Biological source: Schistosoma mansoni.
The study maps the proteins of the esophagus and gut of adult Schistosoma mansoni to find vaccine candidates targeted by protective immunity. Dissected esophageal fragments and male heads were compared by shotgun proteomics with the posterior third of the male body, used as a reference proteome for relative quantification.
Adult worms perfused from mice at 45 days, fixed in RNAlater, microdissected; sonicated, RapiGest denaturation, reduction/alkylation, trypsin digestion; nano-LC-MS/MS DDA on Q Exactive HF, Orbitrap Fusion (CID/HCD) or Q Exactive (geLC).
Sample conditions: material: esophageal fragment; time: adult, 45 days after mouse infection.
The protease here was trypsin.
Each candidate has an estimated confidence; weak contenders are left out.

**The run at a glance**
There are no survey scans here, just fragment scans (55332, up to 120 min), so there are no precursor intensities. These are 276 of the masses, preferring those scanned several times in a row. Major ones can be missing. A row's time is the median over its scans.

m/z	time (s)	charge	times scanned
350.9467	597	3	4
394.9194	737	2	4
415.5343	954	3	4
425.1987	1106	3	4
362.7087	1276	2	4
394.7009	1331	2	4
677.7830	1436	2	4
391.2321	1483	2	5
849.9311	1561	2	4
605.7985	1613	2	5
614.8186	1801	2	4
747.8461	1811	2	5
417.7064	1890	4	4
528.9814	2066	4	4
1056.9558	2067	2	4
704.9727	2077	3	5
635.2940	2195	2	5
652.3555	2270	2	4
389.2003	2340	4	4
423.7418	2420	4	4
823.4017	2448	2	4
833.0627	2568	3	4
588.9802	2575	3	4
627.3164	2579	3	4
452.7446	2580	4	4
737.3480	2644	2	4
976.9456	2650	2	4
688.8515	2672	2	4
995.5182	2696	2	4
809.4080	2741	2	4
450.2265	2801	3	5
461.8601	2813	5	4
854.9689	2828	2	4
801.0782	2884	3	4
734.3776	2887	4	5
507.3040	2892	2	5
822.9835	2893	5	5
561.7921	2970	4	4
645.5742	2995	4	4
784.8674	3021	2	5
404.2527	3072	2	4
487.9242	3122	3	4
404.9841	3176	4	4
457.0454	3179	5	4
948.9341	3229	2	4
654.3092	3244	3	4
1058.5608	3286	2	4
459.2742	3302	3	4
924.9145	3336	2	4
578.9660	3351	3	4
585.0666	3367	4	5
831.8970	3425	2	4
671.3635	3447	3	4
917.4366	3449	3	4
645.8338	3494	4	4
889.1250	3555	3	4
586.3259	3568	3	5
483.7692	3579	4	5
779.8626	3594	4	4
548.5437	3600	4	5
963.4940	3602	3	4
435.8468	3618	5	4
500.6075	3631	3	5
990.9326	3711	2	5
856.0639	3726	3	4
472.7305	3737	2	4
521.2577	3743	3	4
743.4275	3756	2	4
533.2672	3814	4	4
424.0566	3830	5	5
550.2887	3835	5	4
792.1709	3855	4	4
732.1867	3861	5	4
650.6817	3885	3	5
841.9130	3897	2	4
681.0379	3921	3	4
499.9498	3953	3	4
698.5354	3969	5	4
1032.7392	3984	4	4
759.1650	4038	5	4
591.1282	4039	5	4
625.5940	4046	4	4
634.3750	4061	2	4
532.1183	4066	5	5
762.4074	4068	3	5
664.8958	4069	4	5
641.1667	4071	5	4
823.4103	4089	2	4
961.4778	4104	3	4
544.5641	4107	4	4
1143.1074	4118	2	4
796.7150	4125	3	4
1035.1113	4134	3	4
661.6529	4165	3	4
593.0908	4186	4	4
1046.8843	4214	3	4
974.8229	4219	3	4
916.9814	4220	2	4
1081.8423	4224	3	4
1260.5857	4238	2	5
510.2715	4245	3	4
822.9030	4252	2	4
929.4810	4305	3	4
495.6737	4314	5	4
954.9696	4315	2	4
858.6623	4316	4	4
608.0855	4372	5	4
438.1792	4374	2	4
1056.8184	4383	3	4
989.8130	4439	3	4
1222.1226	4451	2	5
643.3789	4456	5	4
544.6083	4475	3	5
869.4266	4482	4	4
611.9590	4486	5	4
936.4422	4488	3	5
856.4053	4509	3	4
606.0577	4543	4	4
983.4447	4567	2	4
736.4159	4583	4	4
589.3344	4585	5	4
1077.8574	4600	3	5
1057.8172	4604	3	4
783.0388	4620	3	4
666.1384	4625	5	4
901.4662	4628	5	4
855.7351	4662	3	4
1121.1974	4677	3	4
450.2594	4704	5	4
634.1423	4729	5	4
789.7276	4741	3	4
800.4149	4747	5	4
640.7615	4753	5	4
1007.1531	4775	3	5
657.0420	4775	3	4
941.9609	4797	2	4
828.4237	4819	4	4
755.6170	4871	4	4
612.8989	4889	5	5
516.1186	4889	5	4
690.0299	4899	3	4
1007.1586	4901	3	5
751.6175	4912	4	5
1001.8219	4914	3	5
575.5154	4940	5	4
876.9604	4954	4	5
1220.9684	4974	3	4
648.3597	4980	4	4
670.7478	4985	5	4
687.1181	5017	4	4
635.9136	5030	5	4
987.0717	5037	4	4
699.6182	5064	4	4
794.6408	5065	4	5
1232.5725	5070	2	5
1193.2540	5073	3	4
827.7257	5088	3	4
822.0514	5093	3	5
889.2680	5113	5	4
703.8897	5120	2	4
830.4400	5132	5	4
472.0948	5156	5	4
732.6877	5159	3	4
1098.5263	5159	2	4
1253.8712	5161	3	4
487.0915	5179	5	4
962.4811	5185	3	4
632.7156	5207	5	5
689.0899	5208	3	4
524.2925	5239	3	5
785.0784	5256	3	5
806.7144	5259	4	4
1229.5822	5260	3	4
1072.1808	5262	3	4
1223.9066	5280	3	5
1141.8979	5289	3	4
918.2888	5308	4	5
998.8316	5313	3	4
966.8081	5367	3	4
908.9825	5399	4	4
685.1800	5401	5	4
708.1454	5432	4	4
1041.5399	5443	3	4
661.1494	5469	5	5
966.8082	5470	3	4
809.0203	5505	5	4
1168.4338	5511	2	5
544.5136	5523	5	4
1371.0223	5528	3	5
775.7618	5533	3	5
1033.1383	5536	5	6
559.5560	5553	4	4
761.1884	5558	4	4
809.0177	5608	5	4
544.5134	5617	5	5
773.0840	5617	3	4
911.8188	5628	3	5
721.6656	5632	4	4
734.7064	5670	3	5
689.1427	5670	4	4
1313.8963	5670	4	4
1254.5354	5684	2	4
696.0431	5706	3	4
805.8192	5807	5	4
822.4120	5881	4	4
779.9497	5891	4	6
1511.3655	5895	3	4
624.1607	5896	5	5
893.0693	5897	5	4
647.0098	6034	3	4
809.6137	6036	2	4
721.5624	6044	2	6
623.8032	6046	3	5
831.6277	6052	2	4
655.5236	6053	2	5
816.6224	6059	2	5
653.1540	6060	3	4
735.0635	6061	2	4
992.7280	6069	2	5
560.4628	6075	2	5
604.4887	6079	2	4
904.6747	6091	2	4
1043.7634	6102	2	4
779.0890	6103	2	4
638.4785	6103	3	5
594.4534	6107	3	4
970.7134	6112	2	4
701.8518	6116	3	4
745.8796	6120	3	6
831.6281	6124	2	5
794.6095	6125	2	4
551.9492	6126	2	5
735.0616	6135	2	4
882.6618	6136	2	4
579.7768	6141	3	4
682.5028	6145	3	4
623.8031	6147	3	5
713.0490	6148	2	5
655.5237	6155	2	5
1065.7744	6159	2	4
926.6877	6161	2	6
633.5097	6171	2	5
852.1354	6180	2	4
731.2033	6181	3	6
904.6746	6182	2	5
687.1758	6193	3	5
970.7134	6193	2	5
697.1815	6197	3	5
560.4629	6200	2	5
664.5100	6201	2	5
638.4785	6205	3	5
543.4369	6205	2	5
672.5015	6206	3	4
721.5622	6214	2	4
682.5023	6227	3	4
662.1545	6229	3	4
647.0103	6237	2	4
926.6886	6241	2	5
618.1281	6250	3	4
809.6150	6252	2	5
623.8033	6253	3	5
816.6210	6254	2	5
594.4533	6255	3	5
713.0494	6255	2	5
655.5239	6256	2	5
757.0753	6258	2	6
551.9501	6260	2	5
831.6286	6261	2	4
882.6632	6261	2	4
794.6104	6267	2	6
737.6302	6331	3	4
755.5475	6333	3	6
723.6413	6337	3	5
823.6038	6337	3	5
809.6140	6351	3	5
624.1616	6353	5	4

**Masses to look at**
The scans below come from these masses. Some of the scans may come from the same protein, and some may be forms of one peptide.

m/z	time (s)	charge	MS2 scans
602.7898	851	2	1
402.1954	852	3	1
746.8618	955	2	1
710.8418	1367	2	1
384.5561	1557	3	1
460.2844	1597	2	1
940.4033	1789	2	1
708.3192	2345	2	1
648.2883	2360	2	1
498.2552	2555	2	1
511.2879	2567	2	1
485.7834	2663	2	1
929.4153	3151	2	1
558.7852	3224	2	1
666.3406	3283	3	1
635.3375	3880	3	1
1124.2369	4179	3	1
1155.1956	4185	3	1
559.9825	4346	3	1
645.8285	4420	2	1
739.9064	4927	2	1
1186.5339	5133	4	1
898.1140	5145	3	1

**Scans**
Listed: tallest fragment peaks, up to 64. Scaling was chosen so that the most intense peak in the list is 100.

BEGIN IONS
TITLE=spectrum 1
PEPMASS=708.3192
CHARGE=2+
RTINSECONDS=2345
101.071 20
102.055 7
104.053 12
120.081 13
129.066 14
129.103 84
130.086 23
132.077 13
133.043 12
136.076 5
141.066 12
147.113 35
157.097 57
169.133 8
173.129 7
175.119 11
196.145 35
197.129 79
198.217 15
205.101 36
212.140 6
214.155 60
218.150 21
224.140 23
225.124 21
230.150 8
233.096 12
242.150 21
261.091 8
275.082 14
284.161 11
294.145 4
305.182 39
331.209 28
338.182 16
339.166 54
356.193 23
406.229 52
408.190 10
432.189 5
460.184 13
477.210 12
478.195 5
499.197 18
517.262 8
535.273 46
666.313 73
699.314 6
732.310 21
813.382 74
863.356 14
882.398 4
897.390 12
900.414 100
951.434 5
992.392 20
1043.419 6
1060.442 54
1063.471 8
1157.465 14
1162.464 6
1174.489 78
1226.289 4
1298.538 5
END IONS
Proposed sequence: QLNC[Carbamidomethyl]SFMETSAK, probability 99%
Ion assignments: 147.113 y1, 218.150 y2, 305.182 y3, 406.229 y4, 535.273 y5, 666.313 y6, 813.382 y7, 900.414 y8, 1060.442 y9, 1174.489 y10, 242.150 b2, 356.193 b3, 129.103 y1-18, 130.086 y1-17, 517.262 y5-18, 882.398 y8-18, 1043.419 y9-17, 1157.465 y10-17, 224.140 b2-18, 225.124 b2-17, 338.182 b3-18, 339.166 b3-17, 499.197 b4-17, 732.310 b6-18, 863.356 b7-18, 992.392 b8-18, 101.071 a1, 214.155 a2, 699.314 p-18^2+, 233.096 int. ME-28, 261.091 int. ME, 275.082 int. NC[Carbamidomethyl], 102.055 Imm-E, 104.053 Imm-M, 120.081 Imm-F, 133.043 Imm-C(cam)

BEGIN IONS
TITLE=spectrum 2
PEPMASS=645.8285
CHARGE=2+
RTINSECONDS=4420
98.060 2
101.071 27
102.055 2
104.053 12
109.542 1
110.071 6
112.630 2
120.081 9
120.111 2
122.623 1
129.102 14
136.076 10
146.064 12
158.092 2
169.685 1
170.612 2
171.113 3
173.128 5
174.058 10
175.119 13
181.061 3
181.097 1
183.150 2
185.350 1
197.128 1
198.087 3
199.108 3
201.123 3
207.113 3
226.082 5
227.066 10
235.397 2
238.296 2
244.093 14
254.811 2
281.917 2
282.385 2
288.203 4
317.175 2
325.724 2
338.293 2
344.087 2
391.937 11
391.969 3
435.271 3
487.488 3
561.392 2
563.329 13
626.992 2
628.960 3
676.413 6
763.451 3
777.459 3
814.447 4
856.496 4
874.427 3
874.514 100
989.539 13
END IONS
Proposed sequence: [Acetyl]-MQDPTLQFLR, probability 99%
Ion assignments: 175.119 y1, 288.203 y2, 435.271 y3, 563.329 y4, 676.413 y5, 777.459 y6, 874.514 y7, 989.539 y8, 174.058 b1, 158.092 y1-17, 856.496 y7-18, 146.064 a1, 171.113 int. PT-28, 181.097 int. PT-18, 199.108 int. PT, 244.093 int. QD, 101.071 Imm-Q, 104.053 Imm-M, 120.081 Imm-F

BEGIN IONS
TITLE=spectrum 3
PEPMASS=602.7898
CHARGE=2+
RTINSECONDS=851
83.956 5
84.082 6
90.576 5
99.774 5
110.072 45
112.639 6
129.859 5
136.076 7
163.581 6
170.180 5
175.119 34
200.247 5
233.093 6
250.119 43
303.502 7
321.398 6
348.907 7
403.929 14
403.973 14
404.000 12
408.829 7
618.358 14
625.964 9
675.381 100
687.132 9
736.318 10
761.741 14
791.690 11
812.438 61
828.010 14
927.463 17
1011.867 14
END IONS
Proposed sequence: NYDHGSEVKR, probability 99%
Ion assignments: 175.119 y1, 618.358 y5, 675.381 y6, 812.438 y7, 927.463 y8, 250.119 a2, 84.082 Imm-K-17, 110.072 Imm-H, 136.076 Imm-Y

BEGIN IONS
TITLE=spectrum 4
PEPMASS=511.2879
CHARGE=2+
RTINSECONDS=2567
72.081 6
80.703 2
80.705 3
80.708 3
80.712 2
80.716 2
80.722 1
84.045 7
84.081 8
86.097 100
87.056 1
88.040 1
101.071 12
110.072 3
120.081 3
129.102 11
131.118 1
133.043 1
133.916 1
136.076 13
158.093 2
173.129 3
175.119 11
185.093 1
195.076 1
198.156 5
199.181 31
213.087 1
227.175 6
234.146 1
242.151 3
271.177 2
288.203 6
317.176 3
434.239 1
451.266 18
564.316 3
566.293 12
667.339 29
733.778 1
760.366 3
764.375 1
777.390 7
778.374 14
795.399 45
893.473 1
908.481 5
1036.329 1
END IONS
Proposed sequence: LLQTDYLR, probability 99%
Ion assignments: 175.119 y1, 288.203 y2, 451.266 y3, 566.293 y4, 667.339 y5, 795.399 y6, 908.481 y7, 227.175 b2, 158.093 y1-17, 271.177 y2-17, 434.239 y3-17, 777.390 y6-18, 778.374 y6-17, 199.181 a2, 242.151 int. LQ, 84.045 Imm-Q-17, 86.097 Imm-L/I, 88.040 Imm-D, 101.071 Imm-Q, 136.076 Imm-Y

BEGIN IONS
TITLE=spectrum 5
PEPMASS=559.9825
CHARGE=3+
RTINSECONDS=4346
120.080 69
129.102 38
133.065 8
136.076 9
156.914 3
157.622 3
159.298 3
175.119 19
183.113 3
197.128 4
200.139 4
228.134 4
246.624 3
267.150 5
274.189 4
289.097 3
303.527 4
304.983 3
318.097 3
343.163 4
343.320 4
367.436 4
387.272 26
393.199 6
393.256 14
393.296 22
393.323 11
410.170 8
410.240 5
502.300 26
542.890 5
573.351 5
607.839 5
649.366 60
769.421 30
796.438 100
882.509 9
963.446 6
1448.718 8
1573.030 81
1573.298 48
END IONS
Proposed sequence: AKINVNEIFFDLVR, probability 99%
Ion assignments: 175.119 y1, 274.189 y2, 387.272 y3, 502.300 y4, 649.366 y5, 796.438 y6, 200.139 b2, 769.421 b7, 882.509 b8, 183.113 b2-17, 410.240 b4-17, 228.134 int. IN, 343.163 int. VNE, 410.170 int. FFD, 120.080 Imm-F

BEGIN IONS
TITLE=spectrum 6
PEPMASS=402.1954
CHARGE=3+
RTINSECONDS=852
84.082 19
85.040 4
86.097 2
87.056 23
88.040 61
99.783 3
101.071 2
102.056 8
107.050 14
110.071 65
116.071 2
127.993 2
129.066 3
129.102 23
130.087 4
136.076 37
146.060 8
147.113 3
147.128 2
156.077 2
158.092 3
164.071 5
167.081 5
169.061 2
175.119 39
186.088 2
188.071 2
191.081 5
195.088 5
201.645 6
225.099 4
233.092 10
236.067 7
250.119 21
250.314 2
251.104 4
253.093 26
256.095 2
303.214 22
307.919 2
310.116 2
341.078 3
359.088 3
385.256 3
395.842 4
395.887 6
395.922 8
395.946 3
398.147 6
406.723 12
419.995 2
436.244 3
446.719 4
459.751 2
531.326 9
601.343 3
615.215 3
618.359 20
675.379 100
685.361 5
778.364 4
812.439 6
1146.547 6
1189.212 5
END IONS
Same neutral mass as scan 3, at another charge and at about the same time. Recurring here: that scan's y1, y5, y6 and y7.
Proposed sequence: NYDHGSEVKR, probability 99%
Ion assignments: 175.119 y1, 303.214 y2, 201.645 y3^2+, 531.326 y4, 618.359 y5, 675.379 y6, 812.439 y7, 406.723 y7^2+, 158.092 y1-17, 385.256 y3-17, 87.056 a1, 250.119 a2, 195.088 int. HG, 225.099 int. DH-28, 253.093 int. DH, 310.116 int. DHG, 84.082 Imm-K-17, 88.040 Imm-D, 102.056 Imm-E, 110.071 Imm-H, 136.076 Imm-Y

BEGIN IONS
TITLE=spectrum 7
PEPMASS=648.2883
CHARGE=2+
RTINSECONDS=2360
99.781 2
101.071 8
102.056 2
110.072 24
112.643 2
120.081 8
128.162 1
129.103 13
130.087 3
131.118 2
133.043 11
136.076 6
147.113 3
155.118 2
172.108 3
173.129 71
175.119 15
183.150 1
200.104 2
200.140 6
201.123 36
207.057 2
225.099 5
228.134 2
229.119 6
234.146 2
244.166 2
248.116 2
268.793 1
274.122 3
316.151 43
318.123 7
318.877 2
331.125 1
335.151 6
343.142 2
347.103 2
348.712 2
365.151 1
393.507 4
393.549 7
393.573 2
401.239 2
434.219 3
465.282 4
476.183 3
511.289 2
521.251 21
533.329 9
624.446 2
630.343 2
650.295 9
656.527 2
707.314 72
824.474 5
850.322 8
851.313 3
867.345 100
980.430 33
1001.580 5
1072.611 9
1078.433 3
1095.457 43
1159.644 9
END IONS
Proposed sequence: SLDLC[Carbamidomethyl]GESVC[Carbamidomethyl]R, probability 99%
Ion assignments: 175.119 y1, 335.151 y2, 434.219 y3, 521.251 y4, 650.295 y5, 707.314 y6, 867.345 y7, 980.430 y8, 1095.457 y9, 201.123 b2, 316.151 b3, 318.123 y2-17, 850.322 y7-17, 1078.433 y9-17, 173.129 a2, 229.119 int. LD, 274.122 int. LC[Carbamidomethyl], 347.103 int. C[Carbamidomethyl]GE, 476.183 int. ESVC[Carbamidomethyl], 102.056 Imm-E, 133.043 Imm-C(cam)

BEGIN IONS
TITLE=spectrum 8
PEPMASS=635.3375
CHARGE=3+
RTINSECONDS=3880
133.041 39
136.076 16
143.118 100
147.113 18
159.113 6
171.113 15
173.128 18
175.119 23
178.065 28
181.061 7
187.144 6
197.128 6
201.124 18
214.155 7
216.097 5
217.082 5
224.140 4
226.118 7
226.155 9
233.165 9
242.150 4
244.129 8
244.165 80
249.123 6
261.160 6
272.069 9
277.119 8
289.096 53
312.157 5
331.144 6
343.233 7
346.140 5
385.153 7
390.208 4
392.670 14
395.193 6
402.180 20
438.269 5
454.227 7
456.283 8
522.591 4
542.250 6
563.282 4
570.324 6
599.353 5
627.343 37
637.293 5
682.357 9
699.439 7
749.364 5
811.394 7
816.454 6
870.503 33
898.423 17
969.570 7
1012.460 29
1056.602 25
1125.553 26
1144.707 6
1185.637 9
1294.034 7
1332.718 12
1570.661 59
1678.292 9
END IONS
Proposed sequence: GIC[Carbamidomethyl]QLFESVGNLDKVPK, probability 99%
Ion assignments: 147.113 y1, 244.165 y2, 343.233 y3, 699.439 y6, 870.503 y8, 969.570 y9, 1056.602 y10, 1185.637 y11, 1332.718 y12, 171.113 b2, 331.144 b3, 226.155 y2-18, 143.118 a2, 226.118 int. SVG-18, 244.129 int. SVG, 402.180 int. IC[Carbamidomethyl]Q, 456.283 int. LDKV, 133.041 Imm-C(cam)

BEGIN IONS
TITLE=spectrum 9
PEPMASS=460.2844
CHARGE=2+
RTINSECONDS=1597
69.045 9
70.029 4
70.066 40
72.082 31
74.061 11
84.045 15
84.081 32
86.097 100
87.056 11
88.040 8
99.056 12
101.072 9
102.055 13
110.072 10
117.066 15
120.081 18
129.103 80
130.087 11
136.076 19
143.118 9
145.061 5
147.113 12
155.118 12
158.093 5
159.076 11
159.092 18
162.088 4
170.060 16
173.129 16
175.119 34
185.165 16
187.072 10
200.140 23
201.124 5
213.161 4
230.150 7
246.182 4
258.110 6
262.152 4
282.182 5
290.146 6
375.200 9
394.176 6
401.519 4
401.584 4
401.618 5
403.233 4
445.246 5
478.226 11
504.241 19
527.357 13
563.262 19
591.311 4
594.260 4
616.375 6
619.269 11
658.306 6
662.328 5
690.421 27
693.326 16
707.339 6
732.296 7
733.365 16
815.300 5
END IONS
Proposed sequence: TKYPLAVK, probability 55%
Ion assignments: 147.113 y1, 246.182 y2, 527.357 y5, 690.421 y6, 230.150 b2, 129.103 y1-18, 130.087 y1-17, 375.200 b3-18, 74.061 a1, 282.182 int. PLA, 445.246 int. YPLA, 70.066 Imm-P, 72.082 Imm-V, 84.081 Imm-K-17, 86.097 Imm-L/I, 136.076 Imm-Y
Probably mixed in: GEAVC[Carbamidomethyl]LDR, charge 2, m/z 460.22; its peaks: 175.119 y1, 187.072 b2, 258.110 b3, 290.146 y2, 403.233 y3, 563.262 y4, 662.328 y5, 733.365 y6

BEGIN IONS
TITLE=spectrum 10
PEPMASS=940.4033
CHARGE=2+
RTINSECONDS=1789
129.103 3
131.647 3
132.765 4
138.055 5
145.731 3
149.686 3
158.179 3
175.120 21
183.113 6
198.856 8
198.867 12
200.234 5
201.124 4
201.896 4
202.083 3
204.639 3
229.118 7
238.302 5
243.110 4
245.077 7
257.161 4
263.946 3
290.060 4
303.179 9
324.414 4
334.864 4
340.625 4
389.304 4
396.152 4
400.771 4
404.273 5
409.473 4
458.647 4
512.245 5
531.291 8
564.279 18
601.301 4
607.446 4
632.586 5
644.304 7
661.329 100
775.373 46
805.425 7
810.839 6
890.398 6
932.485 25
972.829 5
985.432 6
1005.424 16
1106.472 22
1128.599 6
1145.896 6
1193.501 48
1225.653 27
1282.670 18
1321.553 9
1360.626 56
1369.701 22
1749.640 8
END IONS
Proposed sequence: IDESNQSTDDNPPYER, probability 99%
Ion assignments: 175.120 y1, 564.279 y4, 661.329 y5, 775.373 y6, 890.398 y7, 1005.424 y8, 1106.472 y9, 1193.501 y10, 1321.553 y11, 229.118 b2, 644.304 y5-17, 201.124 a2, 202.083 int. SN, 243.110 int. NQ, 245.077 int. DE

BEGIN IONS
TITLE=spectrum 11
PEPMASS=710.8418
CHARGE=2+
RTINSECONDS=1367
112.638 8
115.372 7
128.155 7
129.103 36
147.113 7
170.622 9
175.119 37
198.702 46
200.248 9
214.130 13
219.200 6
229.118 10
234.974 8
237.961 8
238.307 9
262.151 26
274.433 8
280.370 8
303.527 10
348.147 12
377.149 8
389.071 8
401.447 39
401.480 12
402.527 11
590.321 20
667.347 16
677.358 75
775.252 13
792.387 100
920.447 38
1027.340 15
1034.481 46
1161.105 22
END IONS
Proposed sequence: IDGTNQDSSQISR, probability 90%
Ion assignments: 175.119 y1, 262.151 y2, 590.321 y5, 677.358 y6, 792.387 y7, 920.447 y8, 1034.481 y9, 229.118 b2

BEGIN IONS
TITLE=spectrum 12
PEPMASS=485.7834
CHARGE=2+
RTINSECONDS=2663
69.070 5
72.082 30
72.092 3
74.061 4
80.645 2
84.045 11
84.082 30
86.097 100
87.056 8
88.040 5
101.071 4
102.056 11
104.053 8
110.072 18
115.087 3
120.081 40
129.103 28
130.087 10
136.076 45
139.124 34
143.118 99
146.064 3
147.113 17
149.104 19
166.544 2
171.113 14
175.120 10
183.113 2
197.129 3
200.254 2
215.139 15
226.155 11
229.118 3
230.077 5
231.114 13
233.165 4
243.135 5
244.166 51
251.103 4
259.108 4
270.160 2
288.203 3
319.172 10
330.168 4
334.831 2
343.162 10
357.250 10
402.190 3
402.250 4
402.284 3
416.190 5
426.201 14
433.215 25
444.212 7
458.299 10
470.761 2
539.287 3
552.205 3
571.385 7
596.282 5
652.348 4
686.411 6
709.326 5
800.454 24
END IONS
Proposed sequence: GINDITLPK, probability 99%
Ion assignments: 147.113 y1, 244.166 y2, 357.250 y3, 458.299 y4, 571.385 y5, 686.411 y6, 800.454 y7, 171.113 b2, 129.103 y1-18, 130.087 y1-17, 226.155 y2-18, 143.118 a2, 197.129 int. IT-18, 215.139 int. IT, 229.118 int. DI, 230.077 int. ND, 330.168 int. DIT, 343.162 int. IND, 444.212 int. NDIT, 74.061 Imm-T, 84.082 Imm-K-17, 86.097 Imm-L/I, 87.056 Imm-N, 88.040 Imm-D

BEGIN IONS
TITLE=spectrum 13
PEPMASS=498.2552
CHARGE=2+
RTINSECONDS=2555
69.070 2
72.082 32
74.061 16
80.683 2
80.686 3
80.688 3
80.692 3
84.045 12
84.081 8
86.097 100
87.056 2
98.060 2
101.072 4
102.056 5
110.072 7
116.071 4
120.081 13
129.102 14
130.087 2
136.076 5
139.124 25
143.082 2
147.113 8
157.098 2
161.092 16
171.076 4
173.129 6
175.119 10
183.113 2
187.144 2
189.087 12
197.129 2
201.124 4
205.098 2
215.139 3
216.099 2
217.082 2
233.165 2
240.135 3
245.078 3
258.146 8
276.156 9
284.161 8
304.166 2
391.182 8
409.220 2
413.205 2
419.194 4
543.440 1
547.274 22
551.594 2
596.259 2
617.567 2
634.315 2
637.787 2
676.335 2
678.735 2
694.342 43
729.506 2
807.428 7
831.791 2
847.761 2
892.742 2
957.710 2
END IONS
Proposed sequence: TSIFGVDEK, probability 99%
Ion assignments: 147.113 y1, 276.156 y2, 391.182 y3, 547.274 y5, 694.342 y6, 807.428 y7, 189.087 b2, 129.102 y1-18, 130.087 y1-17, 258.146 y2-18, 676.335 y6-18, 171.076 b2-18, 284.161 b3-18, 74.061 a1, 161.092 a2, 157.098 int. GV, 173.129 int. SI-28, 183.113 int. SI-18, 201.124 int. SI, 205.098 int. FG, 217.082 int. DE-28, 245.078 int. DE, 304.166 int. FGV, 419.194 int. FGVD, 72.082 Imm-V, 84.045 Imm-E-18, 84.081 Imm-K-17, 86.097 Imm-L/I, 102.056 Imm-E, 120.081 Imm-F

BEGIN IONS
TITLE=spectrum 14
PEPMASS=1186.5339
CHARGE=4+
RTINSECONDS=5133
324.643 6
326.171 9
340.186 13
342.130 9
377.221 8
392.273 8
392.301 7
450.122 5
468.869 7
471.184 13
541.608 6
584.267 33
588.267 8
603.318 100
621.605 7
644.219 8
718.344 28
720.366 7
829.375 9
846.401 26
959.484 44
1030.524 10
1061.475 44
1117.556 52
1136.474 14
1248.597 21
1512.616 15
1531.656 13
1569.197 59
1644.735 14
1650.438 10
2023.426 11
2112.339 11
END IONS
Proposed sequence: no reliable match

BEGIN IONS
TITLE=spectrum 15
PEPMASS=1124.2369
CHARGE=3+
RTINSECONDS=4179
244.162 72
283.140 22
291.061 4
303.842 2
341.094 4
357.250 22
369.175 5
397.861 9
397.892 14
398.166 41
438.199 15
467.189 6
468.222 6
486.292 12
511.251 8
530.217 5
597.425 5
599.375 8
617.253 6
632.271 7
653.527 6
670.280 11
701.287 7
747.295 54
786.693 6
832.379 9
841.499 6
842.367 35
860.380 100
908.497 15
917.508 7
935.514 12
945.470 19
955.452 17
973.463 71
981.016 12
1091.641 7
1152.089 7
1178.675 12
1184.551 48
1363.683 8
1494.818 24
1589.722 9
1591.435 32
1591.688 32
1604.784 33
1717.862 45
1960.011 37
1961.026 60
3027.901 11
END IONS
Proposed sequence: LPQGDSFDIPNPEPGQGQSDISHLEILELPK, probability 90%
Ion assignments: 244.162 y2, 357.250 y3, 486.292 y4, 599.375 y5, 841.499 y7, 1091.641 y9, 1178.675 y10, 1961.026 y18, 981.016 y18^2+, 511.251 b5, 860.380 b8, 973.463 b9, 1184.551 b11, 842.367 b8-18, 955.452 b9-18, 832.379 a8, 945.470 a9, 283.140 int. PQG, 398.166 int. PQGD, 438.199 int. PNPE, 468.222 int. PGQGQ, 632.271 int. PQGDSF

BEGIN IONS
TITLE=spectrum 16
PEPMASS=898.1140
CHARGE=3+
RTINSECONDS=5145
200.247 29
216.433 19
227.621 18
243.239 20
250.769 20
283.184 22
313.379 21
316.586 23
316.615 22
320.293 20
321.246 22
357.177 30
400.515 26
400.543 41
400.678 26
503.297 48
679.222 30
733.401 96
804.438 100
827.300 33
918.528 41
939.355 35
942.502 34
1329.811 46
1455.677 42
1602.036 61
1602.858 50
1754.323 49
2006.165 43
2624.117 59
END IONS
Proposed sequence: FVPIASEEDMNSVLNEIAVMNTLR, probability 60%
Ion assignments: 503.297 y4, 733.401 y6, 804.438 y7, 357.177 int. LNE

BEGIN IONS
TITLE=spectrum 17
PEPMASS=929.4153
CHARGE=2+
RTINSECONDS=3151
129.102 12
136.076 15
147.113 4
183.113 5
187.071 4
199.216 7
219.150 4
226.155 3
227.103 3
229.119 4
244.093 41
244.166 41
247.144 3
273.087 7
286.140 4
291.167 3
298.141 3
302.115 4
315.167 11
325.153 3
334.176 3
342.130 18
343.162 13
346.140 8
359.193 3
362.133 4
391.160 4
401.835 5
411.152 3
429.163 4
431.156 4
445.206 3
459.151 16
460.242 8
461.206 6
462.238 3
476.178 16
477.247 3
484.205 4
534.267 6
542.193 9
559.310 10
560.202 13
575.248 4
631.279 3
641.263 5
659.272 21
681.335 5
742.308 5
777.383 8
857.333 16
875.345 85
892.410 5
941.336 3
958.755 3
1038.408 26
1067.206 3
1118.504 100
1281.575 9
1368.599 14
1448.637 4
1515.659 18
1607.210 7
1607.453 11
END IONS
Proposed sequence: GGEVFSYPEDSMVTDPK, probability 99%
Ion assignments: 147.113 y1, 244.166 y2, 359.193 y3, 460.242 y4, 559.310 y5, 777.383 y7, 892.410 y8, 1118.504 y10, 1281.575 y11, 1368.599 y12, 1515.659 y13, 244.093 b3, 343.162 b4, 129.102 y1-18, 226.155 y2-18, 325.153 b4-18, 315.167 a4, 187.071 int. GE, 219.150 int. VF-28, 227.103 int. PE, 229.119 int. EV, 247.144 int. VF, 286.140 int. GEV, 334.176 int. VFS, 342.130 int. PED, 429.163 int. PEDS, 560.202 int. PEDSM, 659.272 int. PEDSMV, 136.076 Imm-Y

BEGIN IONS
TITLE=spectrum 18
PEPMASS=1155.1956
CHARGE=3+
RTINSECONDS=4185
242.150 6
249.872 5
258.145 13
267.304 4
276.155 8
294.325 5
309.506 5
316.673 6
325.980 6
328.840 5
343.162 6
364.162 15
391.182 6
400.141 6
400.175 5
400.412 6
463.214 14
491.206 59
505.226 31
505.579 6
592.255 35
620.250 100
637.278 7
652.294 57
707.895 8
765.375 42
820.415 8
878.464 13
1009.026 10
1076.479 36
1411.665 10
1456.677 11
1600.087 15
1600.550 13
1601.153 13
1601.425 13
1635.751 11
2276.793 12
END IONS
Proposed sequence: C[Pyro-carbamidomethyl]IPHEPPVYHVGSPIC[Carbamidomethyl]GGSDQEWIIFNDEK, probability 35%
Ion assignments: 276.155 y2, 391.182 y3, 505.226 y4, 652.294 y5, 765.375 y6, 878.464 y7, 491.206 b4, 620.250 b5, 1076.479 b9, 1456.677 b13, 258.145 y2-18, 463.214 a4, 592.255 a5, 364.162 int. PHE

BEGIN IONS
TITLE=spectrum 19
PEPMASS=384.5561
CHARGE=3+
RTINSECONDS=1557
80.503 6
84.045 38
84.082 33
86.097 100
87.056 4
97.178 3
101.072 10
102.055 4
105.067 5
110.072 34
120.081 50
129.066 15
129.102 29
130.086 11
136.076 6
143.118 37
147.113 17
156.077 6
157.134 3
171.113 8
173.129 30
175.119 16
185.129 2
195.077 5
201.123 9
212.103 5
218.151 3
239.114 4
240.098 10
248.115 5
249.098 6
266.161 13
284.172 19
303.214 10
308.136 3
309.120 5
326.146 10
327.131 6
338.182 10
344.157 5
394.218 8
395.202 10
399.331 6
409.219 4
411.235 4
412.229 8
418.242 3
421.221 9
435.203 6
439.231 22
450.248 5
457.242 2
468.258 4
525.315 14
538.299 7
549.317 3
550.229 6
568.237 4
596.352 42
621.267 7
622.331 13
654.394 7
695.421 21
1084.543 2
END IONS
Proposed sequence: QQSIVALQHK, probability 99%
Ion assignments: 147.113 y1, 284.172 y2, 412.229 y3, 525.315 y4, 596.352 y5, 695.421 y6, 344.157 b3, 457.242 b4, 129.102 y1-18, 130.086 y1-17, 266.161 y2-18, 394.218 y3-18, 395.202 y3-17, 239.114 b2-18, 240.098 b2-17, 326.146 b3-18, 327.131 b3-17, 439.231 b4-18, 538.299 b5-18, 101.072 a1, 143.118 int. VA-28, 157.134 int. AL-28, 171.113 int. VA, 173.129 int. SI-28, 185.129 int. AL, 201.123 int. SI, 450.248 int. ALQH, 84.045 Imm-Q-17, 84.082 Imm-K-17, 86.097 Imm-L/I, 110.072 Imm-H

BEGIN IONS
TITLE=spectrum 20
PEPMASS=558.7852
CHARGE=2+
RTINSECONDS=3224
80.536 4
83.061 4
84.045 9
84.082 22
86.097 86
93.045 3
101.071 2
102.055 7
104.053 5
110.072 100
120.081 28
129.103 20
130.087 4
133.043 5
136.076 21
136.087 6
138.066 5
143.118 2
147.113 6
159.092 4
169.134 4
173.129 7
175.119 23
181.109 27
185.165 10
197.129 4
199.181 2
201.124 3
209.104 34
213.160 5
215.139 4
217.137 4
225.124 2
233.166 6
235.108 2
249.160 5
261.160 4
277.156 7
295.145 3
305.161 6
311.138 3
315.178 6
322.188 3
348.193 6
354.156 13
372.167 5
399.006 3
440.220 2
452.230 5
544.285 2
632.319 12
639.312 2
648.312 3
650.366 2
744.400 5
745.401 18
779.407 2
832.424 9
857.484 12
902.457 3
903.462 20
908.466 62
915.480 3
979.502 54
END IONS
Proposed sequence: HAYLYFFR, probability 99%
Ion assignments: 175.119 y1, 322.188 y2, 632.319 y4, 745.401 y5, 908.466 y6, 979.502 y7, 209.104 b2, 372.167 b3, 648.312 b5, 305.161 y2-17, 452.230 y3-17, 354.156 b3-18, 181.109 a2, 235.108 int. AY, 249.160 int. YL-28, 277.156 int. YL, 295.145 int. FF, 311.138 int. YF, 348.193 int. AYL, 440.220 int. YLY, 86.097 Imm-L/I, 110.072 Imm-H, 120.081 Imm-F, 136.076 Imm-Y

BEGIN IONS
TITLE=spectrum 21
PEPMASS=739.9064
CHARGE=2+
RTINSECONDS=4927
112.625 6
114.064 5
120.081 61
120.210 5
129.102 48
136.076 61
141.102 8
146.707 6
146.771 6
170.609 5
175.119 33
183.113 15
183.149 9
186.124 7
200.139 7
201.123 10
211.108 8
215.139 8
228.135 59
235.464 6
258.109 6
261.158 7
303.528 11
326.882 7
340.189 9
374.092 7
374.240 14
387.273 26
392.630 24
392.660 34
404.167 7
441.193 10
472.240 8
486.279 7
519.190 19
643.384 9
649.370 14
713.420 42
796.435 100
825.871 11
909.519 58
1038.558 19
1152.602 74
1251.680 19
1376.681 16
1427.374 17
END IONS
Against scan 5, the neutral mass is about 199.13 Da lighter. Shared peaks include that scan's y1, y3, y5 and y6.
Proposed sequence: INVNEIFFDLVR, probability 99%
Ion assignments: 175.119 y1, 387.273 y3, 649.370 y5, 796.435 y6, 909.519 y7, 1038.558 y8, 1152.602 y9, 1251.680 y10, 228.135 b2, 211.108 b2-17, 200.139 a2, 261.158 int. IF, 120.081 Imm-F

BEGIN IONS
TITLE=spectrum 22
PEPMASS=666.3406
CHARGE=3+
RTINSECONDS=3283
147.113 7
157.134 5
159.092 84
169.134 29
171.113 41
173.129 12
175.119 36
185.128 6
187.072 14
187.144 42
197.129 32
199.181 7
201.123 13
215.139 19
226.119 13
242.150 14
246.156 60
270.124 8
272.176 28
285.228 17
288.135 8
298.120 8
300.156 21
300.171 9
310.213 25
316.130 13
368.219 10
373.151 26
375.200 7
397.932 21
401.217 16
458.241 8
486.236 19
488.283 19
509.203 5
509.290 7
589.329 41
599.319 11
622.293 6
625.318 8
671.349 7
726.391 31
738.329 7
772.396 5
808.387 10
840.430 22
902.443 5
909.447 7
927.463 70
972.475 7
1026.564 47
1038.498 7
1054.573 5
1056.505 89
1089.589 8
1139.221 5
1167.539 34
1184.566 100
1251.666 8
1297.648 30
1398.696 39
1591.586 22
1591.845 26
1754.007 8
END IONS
Proposed sequence: LGEWLTLQESNHTLEAR, probability 99%
Ion assignments: 175.119 y1, 246.156 y2, 375.200 y3, 488.283 y4, 589.329 y5, 726.391 y6, 840.430 y7, 927.463 y8, 1056.505 y9, 1184.566 y10, 1297.648 y11, 1398.696 y12, 171.113 b2, 300.156 b3, 486.236 b4, 599.319 b5, 909.447 y8-18, 1038.498 y9-18, 1167.539 y10-17, 458.241 a4, 187.072 int. GE, 187.144 int. LT-28, 197.129 int. LT-18, 215.139 int. LT, 242.150 int. LQ, 272.176 int. WL-28, 288.135 int. EW-28, 298.120 int. EW-18, 300.171 int. WL, 316.130 int. EW, 373.151 int. GEW, 401.217 int. WLT, 159.092 Imm-W

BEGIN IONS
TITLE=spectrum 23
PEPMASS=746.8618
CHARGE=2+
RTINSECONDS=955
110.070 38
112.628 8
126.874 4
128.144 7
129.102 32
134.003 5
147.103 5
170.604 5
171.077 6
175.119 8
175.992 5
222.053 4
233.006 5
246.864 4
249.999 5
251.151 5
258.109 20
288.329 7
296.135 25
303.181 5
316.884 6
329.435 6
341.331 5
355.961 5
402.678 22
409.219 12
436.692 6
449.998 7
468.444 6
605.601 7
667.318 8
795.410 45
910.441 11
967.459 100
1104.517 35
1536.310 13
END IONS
Proposed sequence: STSIHGDKNQYSR, probability 99%
Ion assignments: 175.119 y1, 667.318 y5, 795.410 y6, 910.441 y7, 967.459 y8, 1104.517 y9, 171.077 b2-18, 258.109 b3-18, 251.151 int. IH, 110.070 Imm-H

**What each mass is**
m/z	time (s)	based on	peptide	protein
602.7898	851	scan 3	NYDHGSEVKR	Glycerol-3-phosphate dehydrogenase [NAD(+)] (A0A3Q0KSF8)
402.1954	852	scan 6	NYDHGSEVKR	Glycerol-3-phosphate dehydrogenase [NAD(+)] (A0A3Q0KSF8)
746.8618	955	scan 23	STSIHGDKNQYSR	RNA helicase (A0A3Q0KQD4)
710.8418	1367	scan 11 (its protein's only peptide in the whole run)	IDGTNQDSSQISR	Zinc finger CCCH domain-containing protein 14 (A0A3Q0KT51) (rests on one peptide)
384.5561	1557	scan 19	QQSIVALQHK	Ubiquitin carboxyl-terminal hydrolase (G4LXM5)
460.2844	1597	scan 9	TKYPLAVK (uncertain)	Ubiquitin carboxyl-terminal hydrolase (G4LXM5), if the peptide is right
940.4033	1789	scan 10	IDESNQSTDDNPPYER	RNA helicase (A0A3Q0KQD4)
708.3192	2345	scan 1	QLNC[Carbamidomethyl]SFMETSAK	small monomeric GTPase (G4VE67)
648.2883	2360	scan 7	SLDLC[Carbamidomethyl]GESVC[Carbamidomethyl]R	RNA helicase (A0A3Q0KQD4)
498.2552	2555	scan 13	TSIFGVDEK	RNA helicase (A0A3Q0KQD4)
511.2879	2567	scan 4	LLQTDYLR	Glycerol-3-phosphate dehydrogenase [NAD(+)] (A0A3Q0KSF8)
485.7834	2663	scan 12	GINDITLPK	Putative hiv-1 rev binding protein, hrbl (G4V8H9)
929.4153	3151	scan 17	GGEVFSYPEDSMVTDPK	Ubiquitin carboxyl-terminal hydrolase (G4LXM5)
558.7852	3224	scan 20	HAYLYFFR	Ubiquitin carboxyl-terminal hydrolase (G4LXM5)
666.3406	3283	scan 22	LGEWLTLQESNHTLEAR	Ubiquitin carboxyl-terminal hydrolase (G4LXM5)
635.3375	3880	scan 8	GIC[Carbamidomethyl]QLFESVGNLDKVPK	RNA helicase (A0A3Q0KQD4)
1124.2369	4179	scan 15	LPQGDSFDIPNPEPGQGQSDISHLEILELPK	Ubiquitin carboxyl-terminal hydrolase (G4LXM5)
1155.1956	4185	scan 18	C[Pyro-carbamidomethyl]IPHEPPVYHVGSPIC[Carbamidomethyl]GGSDQEWIIFNDEK (only a guess)	Ubiquitin carboxyl-terminal hydrolase (G4LXM5), if the peptide is right
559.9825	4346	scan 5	AKINVNEIFFDLVR	small monomeric GTPase (G4VE67)
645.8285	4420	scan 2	[Acetyl]-MQDPTLQFLR	Putative hiv-1 rev binding protein, hrbl (G4V8H9)
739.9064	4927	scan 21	INVNEIFFDLVR	small monomeric GTPase (G4VE67)
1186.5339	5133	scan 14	unlabelled	-
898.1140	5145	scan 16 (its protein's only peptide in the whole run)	FVPIASEEDMNSVLNEIAVMNTLR (uncertain)	Serine/threonine kinase (A0A3Q0KKC3), if the peptide is right (rests on one peptide)

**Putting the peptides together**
- Scans 1, 5 and 21: 3 peptides of small monomeric GTPase (G4VE67). These scans cover residues 137-162 of its 183 residues.
- Scans 2 and 12: 2 peptides of Putative hiv-1 rev binding protein, hrbl (G4V8H9). These scans cover residues 1-10 and 323-331 of its 506 residues.
- Scans 3, 4 and 6: 2 peptides of Glycerol-3-phosphate dehydrogenase [NAD(+)] (A0A3Q0KSF8). These scans cover residues 170-187 of its 364 residues.
- Scans 7, 8, 10, 13 and 23: 5 peptides of RNA helicase (A0A3Q0KQD4). These scans cover residues 62-70, 150-165, 427-437, 462-474 and 556-572 of its 625 residues.
- Scans 15, 17, 19, 20 and 22: 5 peptides of Ubiquitin carboxyl-terminal hydrolase (G4LXM5). These scans cover residues 116-146, 261-277, 310-326, 761-770 and 900-907 of its 916 residues. Scans 9 and 18 may belong here too.